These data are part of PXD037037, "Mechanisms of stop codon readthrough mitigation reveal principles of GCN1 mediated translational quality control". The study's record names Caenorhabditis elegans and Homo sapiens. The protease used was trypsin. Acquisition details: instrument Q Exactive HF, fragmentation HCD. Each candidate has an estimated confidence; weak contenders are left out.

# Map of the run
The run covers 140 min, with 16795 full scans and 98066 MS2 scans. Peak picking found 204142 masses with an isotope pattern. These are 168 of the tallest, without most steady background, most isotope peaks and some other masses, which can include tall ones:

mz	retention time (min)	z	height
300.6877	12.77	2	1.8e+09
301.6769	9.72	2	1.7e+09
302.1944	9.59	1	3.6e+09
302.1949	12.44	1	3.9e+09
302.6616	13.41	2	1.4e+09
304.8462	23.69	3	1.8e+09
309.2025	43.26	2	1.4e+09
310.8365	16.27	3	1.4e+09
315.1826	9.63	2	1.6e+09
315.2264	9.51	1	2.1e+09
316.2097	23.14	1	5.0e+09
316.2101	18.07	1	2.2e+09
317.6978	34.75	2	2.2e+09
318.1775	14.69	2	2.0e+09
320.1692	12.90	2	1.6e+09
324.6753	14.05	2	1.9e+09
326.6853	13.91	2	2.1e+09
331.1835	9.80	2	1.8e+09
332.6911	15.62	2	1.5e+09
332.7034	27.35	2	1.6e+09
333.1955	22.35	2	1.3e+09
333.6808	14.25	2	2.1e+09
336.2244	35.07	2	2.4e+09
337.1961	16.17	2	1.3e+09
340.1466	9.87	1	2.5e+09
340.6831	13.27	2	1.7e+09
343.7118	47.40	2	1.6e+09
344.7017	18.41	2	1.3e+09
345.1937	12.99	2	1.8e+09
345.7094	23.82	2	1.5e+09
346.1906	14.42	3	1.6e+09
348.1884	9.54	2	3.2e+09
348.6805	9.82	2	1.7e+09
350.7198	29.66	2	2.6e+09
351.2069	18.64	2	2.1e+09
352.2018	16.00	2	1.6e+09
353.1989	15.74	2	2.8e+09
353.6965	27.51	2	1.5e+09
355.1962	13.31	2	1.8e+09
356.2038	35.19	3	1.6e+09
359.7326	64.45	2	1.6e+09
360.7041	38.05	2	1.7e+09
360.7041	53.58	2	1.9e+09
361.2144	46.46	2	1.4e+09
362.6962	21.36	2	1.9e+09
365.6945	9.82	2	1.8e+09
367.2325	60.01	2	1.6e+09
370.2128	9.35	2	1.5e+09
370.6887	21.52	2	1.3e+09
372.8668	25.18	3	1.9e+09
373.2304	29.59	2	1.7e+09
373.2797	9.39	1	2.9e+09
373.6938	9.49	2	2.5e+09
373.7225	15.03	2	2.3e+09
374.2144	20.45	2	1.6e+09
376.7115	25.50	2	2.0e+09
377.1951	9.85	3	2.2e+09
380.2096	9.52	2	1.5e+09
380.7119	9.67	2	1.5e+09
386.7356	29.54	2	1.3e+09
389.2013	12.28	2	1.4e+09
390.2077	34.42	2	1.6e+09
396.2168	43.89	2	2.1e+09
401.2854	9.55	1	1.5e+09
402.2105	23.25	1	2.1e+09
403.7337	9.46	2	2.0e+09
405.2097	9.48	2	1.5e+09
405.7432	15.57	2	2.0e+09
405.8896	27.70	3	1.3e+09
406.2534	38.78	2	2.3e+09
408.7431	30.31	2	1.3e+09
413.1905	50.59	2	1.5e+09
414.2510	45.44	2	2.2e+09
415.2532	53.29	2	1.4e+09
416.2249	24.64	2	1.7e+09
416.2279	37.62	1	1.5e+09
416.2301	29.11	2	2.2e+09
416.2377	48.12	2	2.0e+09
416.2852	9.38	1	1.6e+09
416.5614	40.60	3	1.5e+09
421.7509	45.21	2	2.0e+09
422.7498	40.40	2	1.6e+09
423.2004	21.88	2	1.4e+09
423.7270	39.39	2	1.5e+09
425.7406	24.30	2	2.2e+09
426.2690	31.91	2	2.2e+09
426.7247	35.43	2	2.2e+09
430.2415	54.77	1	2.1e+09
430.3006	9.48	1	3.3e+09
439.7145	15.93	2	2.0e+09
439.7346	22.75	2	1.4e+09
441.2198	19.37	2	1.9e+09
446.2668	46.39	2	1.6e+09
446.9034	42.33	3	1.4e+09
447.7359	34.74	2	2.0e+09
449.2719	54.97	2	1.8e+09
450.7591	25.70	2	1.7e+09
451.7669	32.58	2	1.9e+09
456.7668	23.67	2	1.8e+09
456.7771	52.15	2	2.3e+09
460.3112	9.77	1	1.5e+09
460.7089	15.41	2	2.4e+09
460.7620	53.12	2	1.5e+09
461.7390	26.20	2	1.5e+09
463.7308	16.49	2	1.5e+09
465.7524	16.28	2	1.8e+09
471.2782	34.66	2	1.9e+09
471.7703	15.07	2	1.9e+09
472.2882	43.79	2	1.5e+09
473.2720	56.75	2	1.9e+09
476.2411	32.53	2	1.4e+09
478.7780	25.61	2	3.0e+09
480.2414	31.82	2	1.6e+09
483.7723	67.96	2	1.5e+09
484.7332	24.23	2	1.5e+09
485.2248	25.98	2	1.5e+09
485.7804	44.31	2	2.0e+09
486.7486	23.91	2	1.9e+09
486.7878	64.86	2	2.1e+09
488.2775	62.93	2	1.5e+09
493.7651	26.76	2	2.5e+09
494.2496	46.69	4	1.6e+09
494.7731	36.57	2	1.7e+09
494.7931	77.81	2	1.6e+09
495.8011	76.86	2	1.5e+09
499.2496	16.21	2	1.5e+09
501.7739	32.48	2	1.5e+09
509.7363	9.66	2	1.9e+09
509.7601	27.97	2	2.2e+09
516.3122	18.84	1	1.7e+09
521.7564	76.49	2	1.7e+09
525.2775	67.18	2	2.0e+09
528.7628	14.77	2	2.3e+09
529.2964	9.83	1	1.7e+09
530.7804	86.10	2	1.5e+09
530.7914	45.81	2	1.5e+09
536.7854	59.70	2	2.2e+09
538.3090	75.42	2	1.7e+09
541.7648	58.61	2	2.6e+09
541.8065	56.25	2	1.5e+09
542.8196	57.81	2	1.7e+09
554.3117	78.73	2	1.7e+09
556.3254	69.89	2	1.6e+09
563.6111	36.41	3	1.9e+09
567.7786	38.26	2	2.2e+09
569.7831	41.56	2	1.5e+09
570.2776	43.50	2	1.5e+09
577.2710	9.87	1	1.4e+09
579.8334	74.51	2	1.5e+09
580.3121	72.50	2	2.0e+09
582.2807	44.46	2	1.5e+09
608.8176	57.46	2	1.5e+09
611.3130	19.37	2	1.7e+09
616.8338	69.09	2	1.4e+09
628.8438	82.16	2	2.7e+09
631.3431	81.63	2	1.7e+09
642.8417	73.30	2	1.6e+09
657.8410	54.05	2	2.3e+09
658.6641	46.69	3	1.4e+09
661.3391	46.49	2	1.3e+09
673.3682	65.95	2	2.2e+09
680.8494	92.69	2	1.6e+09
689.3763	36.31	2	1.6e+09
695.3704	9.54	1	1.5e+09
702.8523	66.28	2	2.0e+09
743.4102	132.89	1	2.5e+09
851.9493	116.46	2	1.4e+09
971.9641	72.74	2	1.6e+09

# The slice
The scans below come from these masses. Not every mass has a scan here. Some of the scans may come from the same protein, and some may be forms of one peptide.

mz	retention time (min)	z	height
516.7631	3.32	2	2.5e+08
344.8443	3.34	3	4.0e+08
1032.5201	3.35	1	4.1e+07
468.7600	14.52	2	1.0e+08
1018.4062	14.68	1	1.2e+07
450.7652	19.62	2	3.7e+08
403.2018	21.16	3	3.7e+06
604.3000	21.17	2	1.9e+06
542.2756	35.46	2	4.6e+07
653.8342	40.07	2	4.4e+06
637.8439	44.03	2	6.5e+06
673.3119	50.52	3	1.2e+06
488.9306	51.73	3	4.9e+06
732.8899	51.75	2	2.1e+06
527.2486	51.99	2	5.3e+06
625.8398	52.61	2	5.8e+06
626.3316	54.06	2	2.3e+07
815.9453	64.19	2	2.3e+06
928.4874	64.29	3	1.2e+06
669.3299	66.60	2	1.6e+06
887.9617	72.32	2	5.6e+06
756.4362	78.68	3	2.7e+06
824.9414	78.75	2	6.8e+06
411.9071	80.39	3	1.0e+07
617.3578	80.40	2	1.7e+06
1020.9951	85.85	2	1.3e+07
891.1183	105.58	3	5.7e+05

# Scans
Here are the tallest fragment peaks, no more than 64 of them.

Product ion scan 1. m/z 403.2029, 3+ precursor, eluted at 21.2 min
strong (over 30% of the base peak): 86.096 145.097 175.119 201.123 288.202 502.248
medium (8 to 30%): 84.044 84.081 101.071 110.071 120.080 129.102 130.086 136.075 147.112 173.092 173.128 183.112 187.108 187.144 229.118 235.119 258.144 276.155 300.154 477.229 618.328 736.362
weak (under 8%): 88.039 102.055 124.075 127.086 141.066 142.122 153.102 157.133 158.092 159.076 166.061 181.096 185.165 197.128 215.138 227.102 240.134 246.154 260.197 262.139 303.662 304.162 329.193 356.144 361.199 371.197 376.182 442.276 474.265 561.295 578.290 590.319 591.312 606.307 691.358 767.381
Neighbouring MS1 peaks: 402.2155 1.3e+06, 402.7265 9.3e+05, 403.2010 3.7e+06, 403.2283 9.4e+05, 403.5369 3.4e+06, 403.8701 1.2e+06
Peptide matches:
#1 TADLAPHPEEK: 99%
Annotation: 84.044: immonium E-H2O, 84.081: immonium K-NH3, 86.096: immonium L/I, 88.039: immonium D, 102.055: immonium E, 110.071: immonium H, 129.102: y(1)-H2O+, 130.086: y(1)-NH3+, 145.097: a(2)+, 147.112: y(1)+, 173.092: b(2)+, 258.144: y(2)-H2O+, 276.155: y(2)+, 300.154: int(ADL), 356.144: int(PEE), 502.248: y(4)+, 736.362: y(6)+

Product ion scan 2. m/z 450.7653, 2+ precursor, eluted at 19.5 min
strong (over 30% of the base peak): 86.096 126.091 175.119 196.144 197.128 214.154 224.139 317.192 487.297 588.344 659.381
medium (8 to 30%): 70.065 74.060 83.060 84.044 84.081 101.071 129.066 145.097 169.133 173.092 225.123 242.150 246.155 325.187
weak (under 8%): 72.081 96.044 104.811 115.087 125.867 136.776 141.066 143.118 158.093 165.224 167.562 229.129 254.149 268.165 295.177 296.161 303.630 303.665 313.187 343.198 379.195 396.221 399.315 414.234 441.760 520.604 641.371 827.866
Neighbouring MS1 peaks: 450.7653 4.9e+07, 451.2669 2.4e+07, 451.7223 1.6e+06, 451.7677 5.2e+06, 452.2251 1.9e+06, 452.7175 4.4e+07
Peptide matches: unidentified

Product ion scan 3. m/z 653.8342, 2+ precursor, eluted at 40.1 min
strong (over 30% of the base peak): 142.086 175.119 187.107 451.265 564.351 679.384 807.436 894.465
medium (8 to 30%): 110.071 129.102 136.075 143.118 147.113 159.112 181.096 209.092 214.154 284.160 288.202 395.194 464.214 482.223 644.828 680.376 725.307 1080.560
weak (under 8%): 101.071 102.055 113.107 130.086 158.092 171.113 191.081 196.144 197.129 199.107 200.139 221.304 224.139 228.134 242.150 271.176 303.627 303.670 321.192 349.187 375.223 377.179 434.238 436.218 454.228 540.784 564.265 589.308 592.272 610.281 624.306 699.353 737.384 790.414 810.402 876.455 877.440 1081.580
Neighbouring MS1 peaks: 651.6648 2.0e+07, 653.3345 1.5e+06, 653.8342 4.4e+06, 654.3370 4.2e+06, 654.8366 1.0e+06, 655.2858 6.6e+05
Peptide matches:
#1 EPK[Carboxymethyl]SQDIYLR: 75%
Annotation: 101.071: immonium Q, 102.055: a(1)+, 136.075: immonium Y, 158.092: y(1)-NH3+, 175.119: y(1)+, 199.107: a(2)+, 209.092: b(2)-H2O+, 271.176: y(2)-NH3+, 284.160: int(PK[Carboxymethyl]), 288.202: y(2)+, 395.194: b(3)-H2O+, 434.238: y(3)-NH3+, 451.265: y(3)+, 482.223: b(4)-H2O+, 540.784: y(8)++, 564.351: y(4)+, 589.308: y(9)++, 610.281: b(5)-H2O+, 644.828: precursor-H2O++, 679.384: y(5)+, 725.307: b(6)-H2O+, 790.414: y(6)-NH3+, 807.436: y(6)+, 876.455: y(7)-H2O+, 877.440: y(7)-NH3+, 894.465: y(7)+, 1080.560: y(8)+

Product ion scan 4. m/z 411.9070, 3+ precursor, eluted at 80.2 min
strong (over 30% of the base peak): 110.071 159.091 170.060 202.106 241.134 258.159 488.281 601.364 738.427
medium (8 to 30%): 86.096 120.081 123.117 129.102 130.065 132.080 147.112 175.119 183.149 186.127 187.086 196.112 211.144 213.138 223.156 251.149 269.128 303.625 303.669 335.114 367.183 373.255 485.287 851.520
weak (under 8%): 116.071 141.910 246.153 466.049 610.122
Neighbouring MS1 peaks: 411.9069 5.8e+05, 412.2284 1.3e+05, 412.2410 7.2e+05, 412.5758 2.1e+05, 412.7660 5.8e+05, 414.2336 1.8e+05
Peptide matches:
#1 WVPLHLDVVR: 99%
Annotation: 86.096: immonium L/I, 110.071: immonium H, 159.091: immonium W, 175.119: y(1)+, 183.149: int(PL-CO), 211.144: int(PL), 223.156: int(LH-CO), 251.149: int(LH), 258.159: a(2)+, 373.255: y(3)+, 488.281: y(4)+, 601.364: y(5)+, 738.427: y(6)+, 851.520: y(7)+

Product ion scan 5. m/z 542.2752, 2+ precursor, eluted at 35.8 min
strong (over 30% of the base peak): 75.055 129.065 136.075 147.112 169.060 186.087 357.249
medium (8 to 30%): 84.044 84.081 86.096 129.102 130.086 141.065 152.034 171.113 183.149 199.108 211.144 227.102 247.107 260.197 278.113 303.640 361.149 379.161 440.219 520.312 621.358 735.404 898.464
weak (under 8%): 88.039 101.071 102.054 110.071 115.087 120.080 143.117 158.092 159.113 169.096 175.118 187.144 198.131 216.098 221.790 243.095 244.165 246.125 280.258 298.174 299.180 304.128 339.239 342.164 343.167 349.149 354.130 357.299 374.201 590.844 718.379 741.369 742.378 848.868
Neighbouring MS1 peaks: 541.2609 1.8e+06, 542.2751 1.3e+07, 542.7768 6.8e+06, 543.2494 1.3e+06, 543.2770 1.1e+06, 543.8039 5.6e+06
Peptide matches:
#1 GQYNTYPIK: 99%
Annotation: 84.044: immonium Q-NH3, 84.081: immonium K-NH3, 86.096: immonium L/I, 101.071: immonium Q, 129.102: y(1)-H2O+, 130.086: y(1)-NH3+, 136.075: immonium Y, 147.112: y(1)+, 158.092: a(2)+, 169.060: b(2)-NH3+, 183.149: int(PI-CO), 186.087: b(2)+, 211.144: int(PI), 216.098: int(NT), 260.197: y(2)+, 278.113: int(YN), 339.239: y(3)-H2O+, 349.149: b(3)+, 357.249: y(3)+, 361.149: int(YNT-H2O), 379.161: int(YNT), 520.312: y(4)+, 621.358: y(5)+, 718.379: y(6)-NH3+, 735.404: y(6)+, 898.464: y(7)+

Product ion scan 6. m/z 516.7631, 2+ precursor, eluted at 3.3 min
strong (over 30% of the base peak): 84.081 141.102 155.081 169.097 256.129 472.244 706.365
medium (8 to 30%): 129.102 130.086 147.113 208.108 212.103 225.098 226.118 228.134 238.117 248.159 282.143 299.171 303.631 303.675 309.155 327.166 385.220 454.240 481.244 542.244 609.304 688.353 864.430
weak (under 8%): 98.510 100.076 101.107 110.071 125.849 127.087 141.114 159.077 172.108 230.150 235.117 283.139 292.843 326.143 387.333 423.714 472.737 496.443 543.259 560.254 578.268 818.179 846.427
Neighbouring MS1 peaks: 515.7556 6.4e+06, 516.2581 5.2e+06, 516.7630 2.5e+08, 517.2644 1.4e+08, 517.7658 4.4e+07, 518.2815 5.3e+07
Peptide matches:
#1 APGTPHSHTK: 99%
Annotation: 84.081: immonium K-NH3, 101.107: immonium K, 110.071: immonium H, 127.087: int(PG-CO), 129.102: y(1)-H2O+, 130.086: y(1)-NH3+, 141.102: a(2)+, 147.113: y(1)+, 155.081: int(PG), 159.077: int(GT), 169.097: b(2)+, 208.108: b(3)-H2O+, 225.098: int(HS), 226.118: b(3)+, 230.150: y(2)-H2O+, 235.117: int(PH), 238.117: int(PGT-H2O), 248.159: y(2)+, 256.129: int(PGT), 299.171: a(4)+, 309.155: b(4)-H2O+, 326.143: int(SHT), 327.166: b(4)+, 385.220: y(3)+, 423.714: y(8)-H2O++, 454.240: y(4)-H2O+, 472.244: y(4)+, 472.737: y(9)-NH3++, 481.244: y(9)++, 543.259: b(6)-H2O+, 560.254: int(PHSHT), 609.304: y(5)+, 688.353: y(6)-H2O+, 706.365: y(6)+, 846.427: y(8)-H2O+, 864.430: y(8)+

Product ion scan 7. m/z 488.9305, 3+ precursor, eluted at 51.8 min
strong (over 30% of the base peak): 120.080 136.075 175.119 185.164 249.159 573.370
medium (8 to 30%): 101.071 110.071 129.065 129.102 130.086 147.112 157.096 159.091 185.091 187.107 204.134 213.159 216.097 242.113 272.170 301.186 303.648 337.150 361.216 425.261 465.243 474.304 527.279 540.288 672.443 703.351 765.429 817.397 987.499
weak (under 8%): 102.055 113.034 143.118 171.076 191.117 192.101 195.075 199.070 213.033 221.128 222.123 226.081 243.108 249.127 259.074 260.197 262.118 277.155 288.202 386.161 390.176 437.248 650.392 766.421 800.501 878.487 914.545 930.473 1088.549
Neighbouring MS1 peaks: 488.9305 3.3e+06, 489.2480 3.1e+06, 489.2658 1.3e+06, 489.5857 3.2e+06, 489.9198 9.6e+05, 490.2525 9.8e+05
Peptide matches:
#1 TNSTFNQVVLK[Carboxymethyl]R: 75%
Annotation: 101.071: immonium Q, 120.080: immonium F, 175.119: y(1)+, 199.070: b(2)-NH3+, 216.097: b(2)+, 361.216: y(2)+, 386.161: b(4)-H2O+, 390.176: int(FNQ), 474.304: y(3)+, 573.370: y(4)+, 672.443: y(5)+, 800.501: y(6)+, 914.545: y(7)+

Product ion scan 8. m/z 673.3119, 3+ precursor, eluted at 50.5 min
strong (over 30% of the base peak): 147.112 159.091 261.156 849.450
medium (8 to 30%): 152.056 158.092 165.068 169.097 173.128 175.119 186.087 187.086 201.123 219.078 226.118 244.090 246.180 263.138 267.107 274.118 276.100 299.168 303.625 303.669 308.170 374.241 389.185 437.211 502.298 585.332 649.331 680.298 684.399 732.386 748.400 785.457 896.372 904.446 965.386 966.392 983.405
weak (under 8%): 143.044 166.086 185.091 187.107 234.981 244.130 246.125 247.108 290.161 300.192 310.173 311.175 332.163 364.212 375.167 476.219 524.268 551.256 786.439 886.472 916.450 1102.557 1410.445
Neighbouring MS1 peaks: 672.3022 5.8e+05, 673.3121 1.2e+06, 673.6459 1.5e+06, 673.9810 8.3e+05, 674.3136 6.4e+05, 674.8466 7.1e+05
Peptide matches:
#1 GIHENETDSWTVM[Oxidation]QINK: 99%
Annotation: 147.112: y(1)+, 159.091: immonium W, 173.128: int(TV-CO), 201.123: int(TV), 244.090: int(EN), 244.130: y(2)-NH3+, 246.125: int(SW-CO), 261.156: y(2)+, 267.107: int(HE), 274.118: int(SW), 276.100: int(M[Oxidation]Q), 290.161: b(3)-H2O+, 308.170: b(3)+, 374.241: y(3)+, 375.167: int(SWT), 389.185: int(M[Oxidation]QI), 437.211: b(4)+, 476.219: int(TVM[Oxidation]Q), 502.298: y(4)+, 551.256: b(5)+, 585.332: y(5)-CH4SO+, 649.331: y(5)+, 680.298: b(6)+, 684.399: y(6)-CH4SO+, 748.400: y(6)+, 849.450: y(7)+, 896.372: b(8)+, 965.386: b(9)-H2O+, 966.392: b(9)-H2O+ 13C, 983.405: b(9)+

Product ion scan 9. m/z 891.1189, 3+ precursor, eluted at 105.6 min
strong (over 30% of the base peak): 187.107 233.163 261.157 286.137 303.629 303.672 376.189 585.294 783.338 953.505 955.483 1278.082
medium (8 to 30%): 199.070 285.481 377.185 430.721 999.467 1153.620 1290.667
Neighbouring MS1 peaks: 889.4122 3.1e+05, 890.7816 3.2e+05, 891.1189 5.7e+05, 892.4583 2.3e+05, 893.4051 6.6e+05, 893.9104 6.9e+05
Peptide matches:
#1 LFDVSEITSAAM[Oxidation]VHSLPTAVPESPR selected as M+1: 90%
Annotation: 187.107: int(VS), 233.163: a(2)+, 261.157: b(2)+, 376.189: b(3)+, 585.294: y(5)+, 953.505: y(9)+, 1153.620: y(11)+, 1290.667: y(12)+

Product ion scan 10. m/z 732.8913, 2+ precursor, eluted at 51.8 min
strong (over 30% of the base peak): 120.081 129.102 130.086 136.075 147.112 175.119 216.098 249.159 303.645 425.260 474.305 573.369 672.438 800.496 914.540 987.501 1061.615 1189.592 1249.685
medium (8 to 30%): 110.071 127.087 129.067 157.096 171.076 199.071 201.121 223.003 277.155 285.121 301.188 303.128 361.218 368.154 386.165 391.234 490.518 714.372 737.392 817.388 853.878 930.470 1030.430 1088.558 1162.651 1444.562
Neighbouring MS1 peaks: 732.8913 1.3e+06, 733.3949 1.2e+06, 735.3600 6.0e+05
Peptide matches:
#1 TNSTFNQVVLK[Carboxymethyl]R: 75%
Annotation: 120.081: immonium F, 175.119: y(1)+, 199.071: b(2)-NH3+, 216.098: b(2)+, 285.121: b(3)-H2O+, 303.128: b(3)+, 361.218: y(2)+, 386.165: b(4)-H2O+, 474.305: y(3)+, 573.369: y(4)+, 672.438: y(5)+, 800.496: y(6)+, 914.540: y(7)+, 1061.615: y(8)+, 1162.651: y(9)+, 1249.685: y(10)+

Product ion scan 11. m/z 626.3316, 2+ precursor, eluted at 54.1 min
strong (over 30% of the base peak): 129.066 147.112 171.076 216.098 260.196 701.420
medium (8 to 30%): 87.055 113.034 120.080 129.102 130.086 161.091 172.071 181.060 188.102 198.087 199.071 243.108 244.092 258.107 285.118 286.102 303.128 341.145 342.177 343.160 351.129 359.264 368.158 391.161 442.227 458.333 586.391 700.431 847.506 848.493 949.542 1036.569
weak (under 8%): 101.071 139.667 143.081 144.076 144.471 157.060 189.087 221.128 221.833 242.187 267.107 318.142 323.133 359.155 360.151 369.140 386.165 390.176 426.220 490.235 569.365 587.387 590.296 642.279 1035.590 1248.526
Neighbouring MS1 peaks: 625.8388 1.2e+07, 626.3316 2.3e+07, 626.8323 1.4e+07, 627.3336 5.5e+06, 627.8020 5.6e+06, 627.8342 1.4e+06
Peptide matches:
#1 TNSTFN[Deamidated]QVVLK: 98%
Annotation: 87.055: immonium N, 101.071: immonium Q, 120.080: immonium F, 129.102: y(1)-H2O+, 130.086: y(1)-NH3+, 147.112: y(1)+, 161.091: int(ST-CO), 171.076: int(ST-H2O), 188.102: a(2)+, 189.087: int(ST), 198.087: b(2)-H2O+, 199.071: b(2)-NH3+, 216.098: b(2)+, 242.187: y(2)-H2O+, 244.092: int(N[Deamidated]Q), 260.196: y(2)+, 285.118: b(3)-H2O+, 286.102: b(3)-NH3+, 303.128: b(3)+, 343.160: int(N[Deamidated]QV), 359.264: y(3)+, 386.165: b(4)-H2O+, 391.161: int(FN[Deamidated]Q), 442.227: int(N[Deamidated]QVV), 458.333: y(4)+, 569.365: y(5)-NH3+, 586.391: y(5)+, 701.420: y(6)+, 848.493: y(7)+, 949.542: y(8)+, 1036.569: y(9)+

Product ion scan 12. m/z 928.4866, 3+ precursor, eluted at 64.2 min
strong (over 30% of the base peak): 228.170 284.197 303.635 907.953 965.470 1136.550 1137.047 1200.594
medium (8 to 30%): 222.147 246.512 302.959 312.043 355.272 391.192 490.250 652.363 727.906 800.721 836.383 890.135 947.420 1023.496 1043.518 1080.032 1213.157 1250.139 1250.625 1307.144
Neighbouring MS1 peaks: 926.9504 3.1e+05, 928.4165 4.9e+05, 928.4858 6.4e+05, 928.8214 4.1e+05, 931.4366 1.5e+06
Peptide matches:
#1 AVIVKNIDDGTSDRPYSHALVAGIDR selected as M+1: 60%
Annotation: 284.197: b(3)+, 727.906: y(13)++, 907.953: y(17)++, 965.470: y(18)++, 1136.550: y(21)++, 1137.047: y(21)++ 13C, 1200.594: y(22)++, 1250.139: y(23)++

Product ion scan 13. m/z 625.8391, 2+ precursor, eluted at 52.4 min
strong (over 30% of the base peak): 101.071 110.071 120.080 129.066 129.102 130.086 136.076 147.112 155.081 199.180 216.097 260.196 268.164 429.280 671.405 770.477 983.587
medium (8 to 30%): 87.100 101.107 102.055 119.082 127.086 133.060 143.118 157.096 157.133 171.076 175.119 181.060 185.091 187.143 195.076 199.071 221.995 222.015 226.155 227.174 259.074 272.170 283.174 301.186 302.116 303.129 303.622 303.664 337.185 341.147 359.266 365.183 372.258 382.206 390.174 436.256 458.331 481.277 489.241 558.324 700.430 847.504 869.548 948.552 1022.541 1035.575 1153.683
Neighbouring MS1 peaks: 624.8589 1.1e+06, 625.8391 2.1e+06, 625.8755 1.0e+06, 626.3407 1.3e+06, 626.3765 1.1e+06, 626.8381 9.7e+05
Compared with scan 11, the neutral mass is about 0.98 Da lighter. Shared peaks include scan 11's b(2)+, b(3)+, y(1)+, y(2)+, y(3)+ and y(4)+. Shifted by that mass: scan 11's y(6)+ to 700.430, y(7)+ to 847.504, y(8)+ to 948.552, y(9)+ to 1035.575.
Peptide matches:
#1 TNSTFNQVVLK: 99%
Annotation: 101.071: immonium Q, 101.107: immonium K, 120.080: immonium F, 129.102: y(1)-H2O+, 130.086: y(1)-NH3+, 147.112: y(1)+, 199.071: b(2)-NH3+, 216.097: b(2)+, 260.196: y(2)+, 303.129: b(3)+, 359.266: y(3)+, 390.174: int(FNQ), 458.331: y(4)+, 489.241: int(FNQV), 700.430: y(6)+, 847.504: y(7)+, 948.552: y(8)+, 1035.575: y(9)+

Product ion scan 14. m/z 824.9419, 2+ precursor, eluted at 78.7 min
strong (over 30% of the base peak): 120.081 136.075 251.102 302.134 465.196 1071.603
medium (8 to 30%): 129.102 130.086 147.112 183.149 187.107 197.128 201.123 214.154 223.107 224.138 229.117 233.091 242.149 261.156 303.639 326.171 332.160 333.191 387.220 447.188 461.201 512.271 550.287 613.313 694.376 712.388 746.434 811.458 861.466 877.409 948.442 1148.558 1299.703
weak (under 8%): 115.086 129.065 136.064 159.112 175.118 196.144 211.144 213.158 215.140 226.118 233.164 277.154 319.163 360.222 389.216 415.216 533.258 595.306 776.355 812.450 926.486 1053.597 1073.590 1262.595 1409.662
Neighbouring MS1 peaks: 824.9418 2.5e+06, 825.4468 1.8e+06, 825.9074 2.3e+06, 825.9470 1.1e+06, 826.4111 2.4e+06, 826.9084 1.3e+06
Peptide matches:
#1 YSVDIPLDK[Carboxymethyl]TVVNK: 70%
Annotation: 129.102: y(1)-H2O+, 130.086: y(1)-NH3+, 136.075: immonium Y, 147.112: y(1)+, 159.112: int(SV-CO), 183.149: int(IP-CO), 187.107: int(SV), 201.123: int(TV), 211.144: int(IP), 223.107: a(2)+, 229.117: int(DI), 233.091: b(2)-H2O+, 251.102: b(2)+, 261.156: y(2)+, 302.134: int(DK[Carboxymethyl]), 326.171: int(DIP), 332.160: b(3)-H2O+, 360.222: y(3)+, 387.220: int(K[Carboxymethyl]TV), 415.216: int(LDK[Carboxymethyl]), 447.188: b(4)-H2O+, 465.196: b(4)+, 512.271: int(PLDK[Carboxymethyl]), 613.313: int(PLDK[Carboxymethyl]T), 712.388: int(PLDK[Carboxymethyl]TV), 746.434: y(6)+, 861.466: y(7)+, 1053.597: y(9)-H2O+, 1071.603: y(9)+, 1299.703: y(11)+

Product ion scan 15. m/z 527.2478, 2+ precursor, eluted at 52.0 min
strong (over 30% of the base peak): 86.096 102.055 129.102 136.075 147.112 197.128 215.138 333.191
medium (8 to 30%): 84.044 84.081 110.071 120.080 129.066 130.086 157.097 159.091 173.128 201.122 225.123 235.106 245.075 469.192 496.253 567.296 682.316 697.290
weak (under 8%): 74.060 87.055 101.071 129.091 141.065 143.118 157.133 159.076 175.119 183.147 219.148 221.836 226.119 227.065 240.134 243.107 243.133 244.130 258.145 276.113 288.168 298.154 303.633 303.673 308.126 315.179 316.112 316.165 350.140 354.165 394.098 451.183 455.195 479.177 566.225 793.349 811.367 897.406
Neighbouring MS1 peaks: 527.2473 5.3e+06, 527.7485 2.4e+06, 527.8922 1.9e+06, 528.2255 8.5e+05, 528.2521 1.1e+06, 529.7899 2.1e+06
Peptide matches:
#1 ELEDAYWK: 99%
Annotation: 84.044: immonium E-H2O, 84.081: immonium K-NH3, 86.096: immonium L/I, 102.055: a(1)+, 129.102: y(1)-H2O+, 130.086: y(1)-NH3+, 136.075: immonium Y, 147.112: y(1)+, 159.091: immonium W, 215.138: a(2)+, 225.123: b(2)-H2O+, 227.065: int(ED-H2O), 235.106: int(AY), 243.133: b(2)+, 245.075: int(ED), 315.179: y(2)-H2O+, 316.112: int(EDA), 316.165: y(2)-NH3+, 333.191: y(2)+, 354.165: b(3)-H2O+, 469.192: b(4)-H2O+, 479.177: int(EDAY), 496.253: y(3)+, 567.296: y(4)+, 682.316: y(5)+, 793.349: y(6)-H2O+, 811.367: y(6)+

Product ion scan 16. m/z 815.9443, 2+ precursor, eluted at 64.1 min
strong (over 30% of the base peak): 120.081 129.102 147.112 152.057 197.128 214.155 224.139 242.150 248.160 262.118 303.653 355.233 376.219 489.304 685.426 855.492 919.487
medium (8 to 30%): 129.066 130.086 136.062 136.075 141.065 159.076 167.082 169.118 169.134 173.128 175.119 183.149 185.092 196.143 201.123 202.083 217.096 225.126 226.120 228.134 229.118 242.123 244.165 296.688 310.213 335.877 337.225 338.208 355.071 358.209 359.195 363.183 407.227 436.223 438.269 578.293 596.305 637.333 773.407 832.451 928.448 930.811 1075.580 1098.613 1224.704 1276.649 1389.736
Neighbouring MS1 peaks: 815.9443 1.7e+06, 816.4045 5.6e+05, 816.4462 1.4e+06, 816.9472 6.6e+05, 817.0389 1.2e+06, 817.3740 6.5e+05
Peptide matches:
#1 QLLNSGVSM[Oxidation]PVIQTK: 99%
Annotation: 129.102: y(1)-H2O+, 130.086: y(1)-NH3+, 147.112: y(1)+, 169.134: int(PV-CO), 197.128: int(PV), 202.083: int(NS), 214.155: a(2)+, 224.139: b(2)-H2O+, 225.126: b(2)-NH3+, 228.134: int(LN), 242.150: b(2)+, 248.160: y(2)+, 310.213: int(PVI), 337.225: b(3)-H2O+, 338.208: b(3)-NH3+, 355.233: b(3)+, 358.209: y(3)-H2O+, 359.195: y(3)-NH3+, 376.219: y(3)+, 438.269: int(PVIQ), 489.304: y(4)+, 596.305: b(6)-NH3+, 685.426: y(6)+, 832.451: y(7)+, 855.492: y(8)-CH4SO+, 919.487: y(8)+, 928.448: b(9)-H2O+, 1075.580: y(10)+, 1098.613: y(11)-CH4SO+, 1276.649: y(12)+, 1389.736: y(13)+

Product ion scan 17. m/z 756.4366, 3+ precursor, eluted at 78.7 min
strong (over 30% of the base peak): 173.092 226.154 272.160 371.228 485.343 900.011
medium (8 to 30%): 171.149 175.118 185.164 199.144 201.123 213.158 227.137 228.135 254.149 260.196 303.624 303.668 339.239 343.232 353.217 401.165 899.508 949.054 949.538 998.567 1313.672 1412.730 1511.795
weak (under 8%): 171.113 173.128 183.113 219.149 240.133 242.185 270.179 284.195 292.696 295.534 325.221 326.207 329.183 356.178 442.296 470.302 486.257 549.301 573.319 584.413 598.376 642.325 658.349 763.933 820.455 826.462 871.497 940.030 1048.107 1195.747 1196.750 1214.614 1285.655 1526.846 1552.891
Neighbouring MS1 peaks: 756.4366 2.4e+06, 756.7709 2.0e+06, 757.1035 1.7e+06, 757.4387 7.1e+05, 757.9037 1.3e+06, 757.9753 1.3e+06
Peptide matches:
#1 TAVVVGTITDDVRVQEVPKLK: 90%
Annotation: 171.113: int(AV), 171.149: int(VV-CO), 173.092: b(2)+, 199.144: int(VV), 226.154: int(PK), 228.135: int(VQ), 242.185: y(2)-H2O+, 254.149: b(3)-H2O+, 260.196: y(2)+, 270.179: int(AVV), 272.160: b(3)+, 284.195: y(5)-NH3++, 325.221: int(VPK), 339.239: int(PKL), 343.232: a(4)+, 353.217: b(4)-H2O+, 371.228: b(4)+, 470.302: b(5)+, 485.343: y(4)+, 584.413: y(5)+, 598.376: y(10)++, 763.933: y(13)++, 899.508: y(16)++, 900.011: y(16)++ 13C, 940.030: y(17)-H2O++, 998.567: y(18)++, 1048.107: y(19)++, 1195.747: y(10)+, 1196.750: y(10)+ 13C, 1526.846: y(13)+

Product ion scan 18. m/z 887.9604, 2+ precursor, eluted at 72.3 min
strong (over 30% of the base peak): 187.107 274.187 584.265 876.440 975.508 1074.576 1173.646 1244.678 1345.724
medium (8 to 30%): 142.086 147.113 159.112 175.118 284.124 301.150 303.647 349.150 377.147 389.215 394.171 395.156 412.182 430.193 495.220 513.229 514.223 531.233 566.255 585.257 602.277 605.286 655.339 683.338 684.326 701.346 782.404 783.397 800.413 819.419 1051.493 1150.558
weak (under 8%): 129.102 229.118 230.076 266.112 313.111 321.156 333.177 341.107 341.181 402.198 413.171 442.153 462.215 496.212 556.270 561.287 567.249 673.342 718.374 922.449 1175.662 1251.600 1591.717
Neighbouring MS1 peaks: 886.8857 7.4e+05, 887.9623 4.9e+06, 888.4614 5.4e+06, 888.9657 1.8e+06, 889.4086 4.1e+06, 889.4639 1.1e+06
Peptide matches:
#1 ENK[Carboxymethyl]TAVVVGTITDDVR: 70%
Annotation: 175.118: y(1)+, 274.187: y(2)+, 301.150: int(NK[Carboxymethyl]), 389.215: y(3)+, 402.198: a(3)+, 412.182: b(3)-H2O+, 430.193: b(3)+, 513.229: b(4)-H2O+, 584.265: b(5)-H2O+, 602.277: b(5)+, 605.286: y(5)+, 683.338: b(6)-H2O+, 701.346: b(6)+, 718.374: y(6)+, 782.404: b(7)-H2O+, 800.413: b(7)+, 819.419: y(7)+, 876.440: y(8)+, 975.508: y(9)+, 1074.576: y(10)+, 1173.646: y(11)+, 1244.678: y(12)+, 1345.724: y(13)+

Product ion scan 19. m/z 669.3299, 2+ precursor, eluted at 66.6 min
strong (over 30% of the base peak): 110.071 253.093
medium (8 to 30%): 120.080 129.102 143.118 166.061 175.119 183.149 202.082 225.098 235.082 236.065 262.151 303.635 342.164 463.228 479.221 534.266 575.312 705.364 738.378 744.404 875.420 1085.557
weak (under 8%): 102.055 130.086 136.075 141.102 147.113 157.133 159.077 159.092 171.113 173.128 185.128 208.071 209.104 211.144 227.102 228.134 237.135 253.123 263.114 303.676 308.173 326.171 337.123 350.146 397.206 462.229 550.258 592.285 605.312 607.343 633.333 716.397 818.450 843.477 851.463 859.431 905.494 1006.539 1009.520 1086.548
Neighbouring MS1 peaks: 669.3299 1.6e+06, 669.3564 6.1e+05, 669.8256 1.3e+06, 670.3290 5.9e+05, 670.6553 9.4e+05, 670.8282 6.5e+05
Peptide matches:
#1 NSETSILQAMSR selected as M+1: 90%
Annotation: 102.055: immonium E, 175.119: y(1)+, 202.082: b(2)+, 262.151: y(2)+, 592.285: y(5)+, 705.364: y(6)+, 818.450: y(7)+, 905.494: y(8)+, 1006.539: y(9)+

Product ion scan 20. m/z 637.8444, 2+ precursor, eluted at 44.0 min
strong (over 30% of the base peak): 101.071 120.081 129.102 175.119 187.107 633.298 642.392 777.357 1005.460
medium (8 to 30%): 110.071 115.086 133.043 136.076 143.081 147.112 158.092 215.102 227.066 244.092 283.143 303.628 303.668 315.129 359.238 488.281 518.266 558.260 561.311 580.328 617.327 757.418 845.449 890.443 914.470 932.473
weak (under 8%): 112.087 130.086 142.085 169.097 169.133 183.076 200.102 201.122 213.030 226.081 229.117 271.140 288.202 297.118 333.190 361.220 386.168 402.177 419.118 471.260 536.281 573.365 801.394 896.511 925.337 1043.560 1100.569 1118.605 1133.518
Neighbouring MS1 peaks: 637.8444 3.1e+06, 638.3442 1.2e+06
Peptide matches:
#1 DVFRDPALK[Carboxymethyl]R: 75%
Annotation: 112.087: immonium R-NH3, 120.081: immonium F, 158.092: y(1)-NH3+, 169.097: int(PA), 175.119: y(1)+, 187.107: a(2)+, 215.102: b(2)+, 361.220: y(2)+, 518.266: b(4)+, 580.328: y(9)++, 633.298: b(5)+, 642.392: y(5)+, 757.418: y(6)+, 801.394: b(7)+, 914.470: b(8)+, 1043.560: y(8)-NH3+, 1100.569: b(9)+

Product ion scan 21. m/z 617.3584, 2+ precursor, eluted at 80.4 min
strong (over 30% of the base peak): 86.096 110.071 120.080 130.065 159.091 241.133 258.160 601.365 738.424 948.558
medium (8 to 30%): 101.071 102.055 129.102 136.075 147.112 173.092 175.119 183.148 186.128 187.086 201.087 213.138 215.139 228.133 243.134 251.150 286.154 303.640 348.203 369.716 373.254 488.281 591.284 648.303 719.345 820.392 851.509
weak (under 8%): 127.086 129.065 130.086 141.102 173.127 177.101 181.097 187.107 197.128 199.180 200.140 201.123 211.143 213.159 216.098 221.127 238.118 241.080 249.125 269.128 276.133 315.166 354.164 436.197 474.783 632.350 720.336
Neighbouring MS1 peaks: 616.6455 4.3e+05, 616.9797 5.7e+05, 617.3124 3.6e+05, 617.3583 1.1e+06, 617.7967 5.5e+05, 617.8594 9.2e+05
Same neutral mass as scan 4, at another charge and at about the same time. The peaks in common include scan 4's y(1)+, y(3)+, y(4)+, y(5)+, y(6)+ and y(7)+.
Peptide matches:
#1 WVPLHLDVVR: 99%
Annotation: 86.096: immonium L/I, 110.071: immonium H, 159.091: immonium W, 175.119: y(1)+, 183.148: int(PL-CO), 197.128: int(VP), 211.143: int(PL), 251.150: int(LH), 258.160: a(2)+, 286.154: b(2)+, 348.203: int(PLH), 369.716: y(6)++, 373.254: y(3)+, 474.783: y(8)++, 488.281: y(4)+, 601.365: y(5)+, 738.424: y(6)+, 851.509: y(7)+, 948.558: y(8)+

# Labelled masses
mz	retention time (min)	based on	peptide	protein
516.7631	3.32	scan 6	APGTPHSHTK	RPL18
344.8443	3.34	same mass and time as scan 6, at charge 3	APGTPHSHTK	RPL18
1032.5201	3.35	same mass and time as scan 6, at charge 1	APGTPHSHTK	RPL18
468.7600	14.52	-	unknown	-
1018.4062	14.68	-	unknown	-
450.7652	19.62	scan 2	unknown	-
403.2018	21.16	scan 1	TADLAPHPEEK	MICU1
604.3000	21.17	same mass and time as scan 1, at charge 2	TADLAPHPEEK	MICU1
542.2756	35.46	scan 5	GQYNTYPIK	SEC61A1
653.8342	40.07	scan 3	EPK[Carboxymethyl]SQDIYLR (uncertain)	RPL18, if the peptide is right
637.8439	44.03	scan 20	DVFRDPALK[Carboxymethyl]R (uncertain)	RPL27, if the peptide is right
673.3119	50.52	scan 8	GIHENETDSWTVM[Oxidation]QINK	NEPRO
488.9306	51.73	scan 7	TNSTFNQVVLK[Carboxymethyl]R (uncertain)	RPL18, if the peptide is right
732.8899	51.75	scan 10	TNSTFNQVVLK[Carboxymethyl]R (uncertain)	RPL18, if the peptide is right
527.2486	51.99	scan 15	ELEDAYWK	CCDC124
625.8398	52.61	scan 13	TNSTFNQVVLK	RPL18
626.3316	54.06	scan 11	TNSTFN[Deamidated]QVVLK	RPL18
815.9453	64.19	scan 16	QLLNSGVSM[Oxidation]PVIQTK	NEPRO
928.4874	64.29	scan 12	AVIVKNIDDGTSDRPYSHALVAGIDR selected as M+1 (uncertain)	RPL27, if the peptide is right
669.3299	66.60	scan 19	NSETSILQAMSR selected as M+1	LARP1B
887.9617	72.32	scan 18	ENK[Carboxymethyl]TAVVVGTITDDVR (uncertain)	RPL18, if the peptide is right
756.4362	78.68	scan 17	TAVVVGTITDDVRVQEVPKLK	RPL18
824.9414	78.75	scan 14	YSVDIPLDK[Carboxymethyl]TVVNK (uncertain)	RPL27, if the peptide is right
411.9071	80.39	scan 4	WVPLHLDVVR	LARP1B
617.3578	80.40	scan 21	WVPLHLDVVR	LARP1B
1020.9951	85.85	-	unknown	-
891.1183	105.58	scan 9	LFDVSEITSAAM[Oxidation]VHSLPTAVPESPR selected as M+1	LARP1B

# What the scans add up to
- Scans 4, 9, 19 and 21: 3 peptides of La-related protein 1B (LARP1B, Q659C4, Homo sapiens). These scans cover residues 78-87, 347-358 and 571-595 of its 914 residues.
- Scans 6, 11, 13 and 17: 3 peptides of Large ribosomal subunit protein eL18 (RPL18, Q07020, Homo sapiens). These scans cover residues 39-49, 79-99 and 155-164 of its 188 residues. Scans 3, 7, 10 and 18 may belong here too.
- Scans 8 and 16: 2 peptides of Nucleolus and neural progenitor protein (NEPRO, Q6NW34, Homo sapiens). These scans cover residues 505-519 and 529-545 of its 567 residues.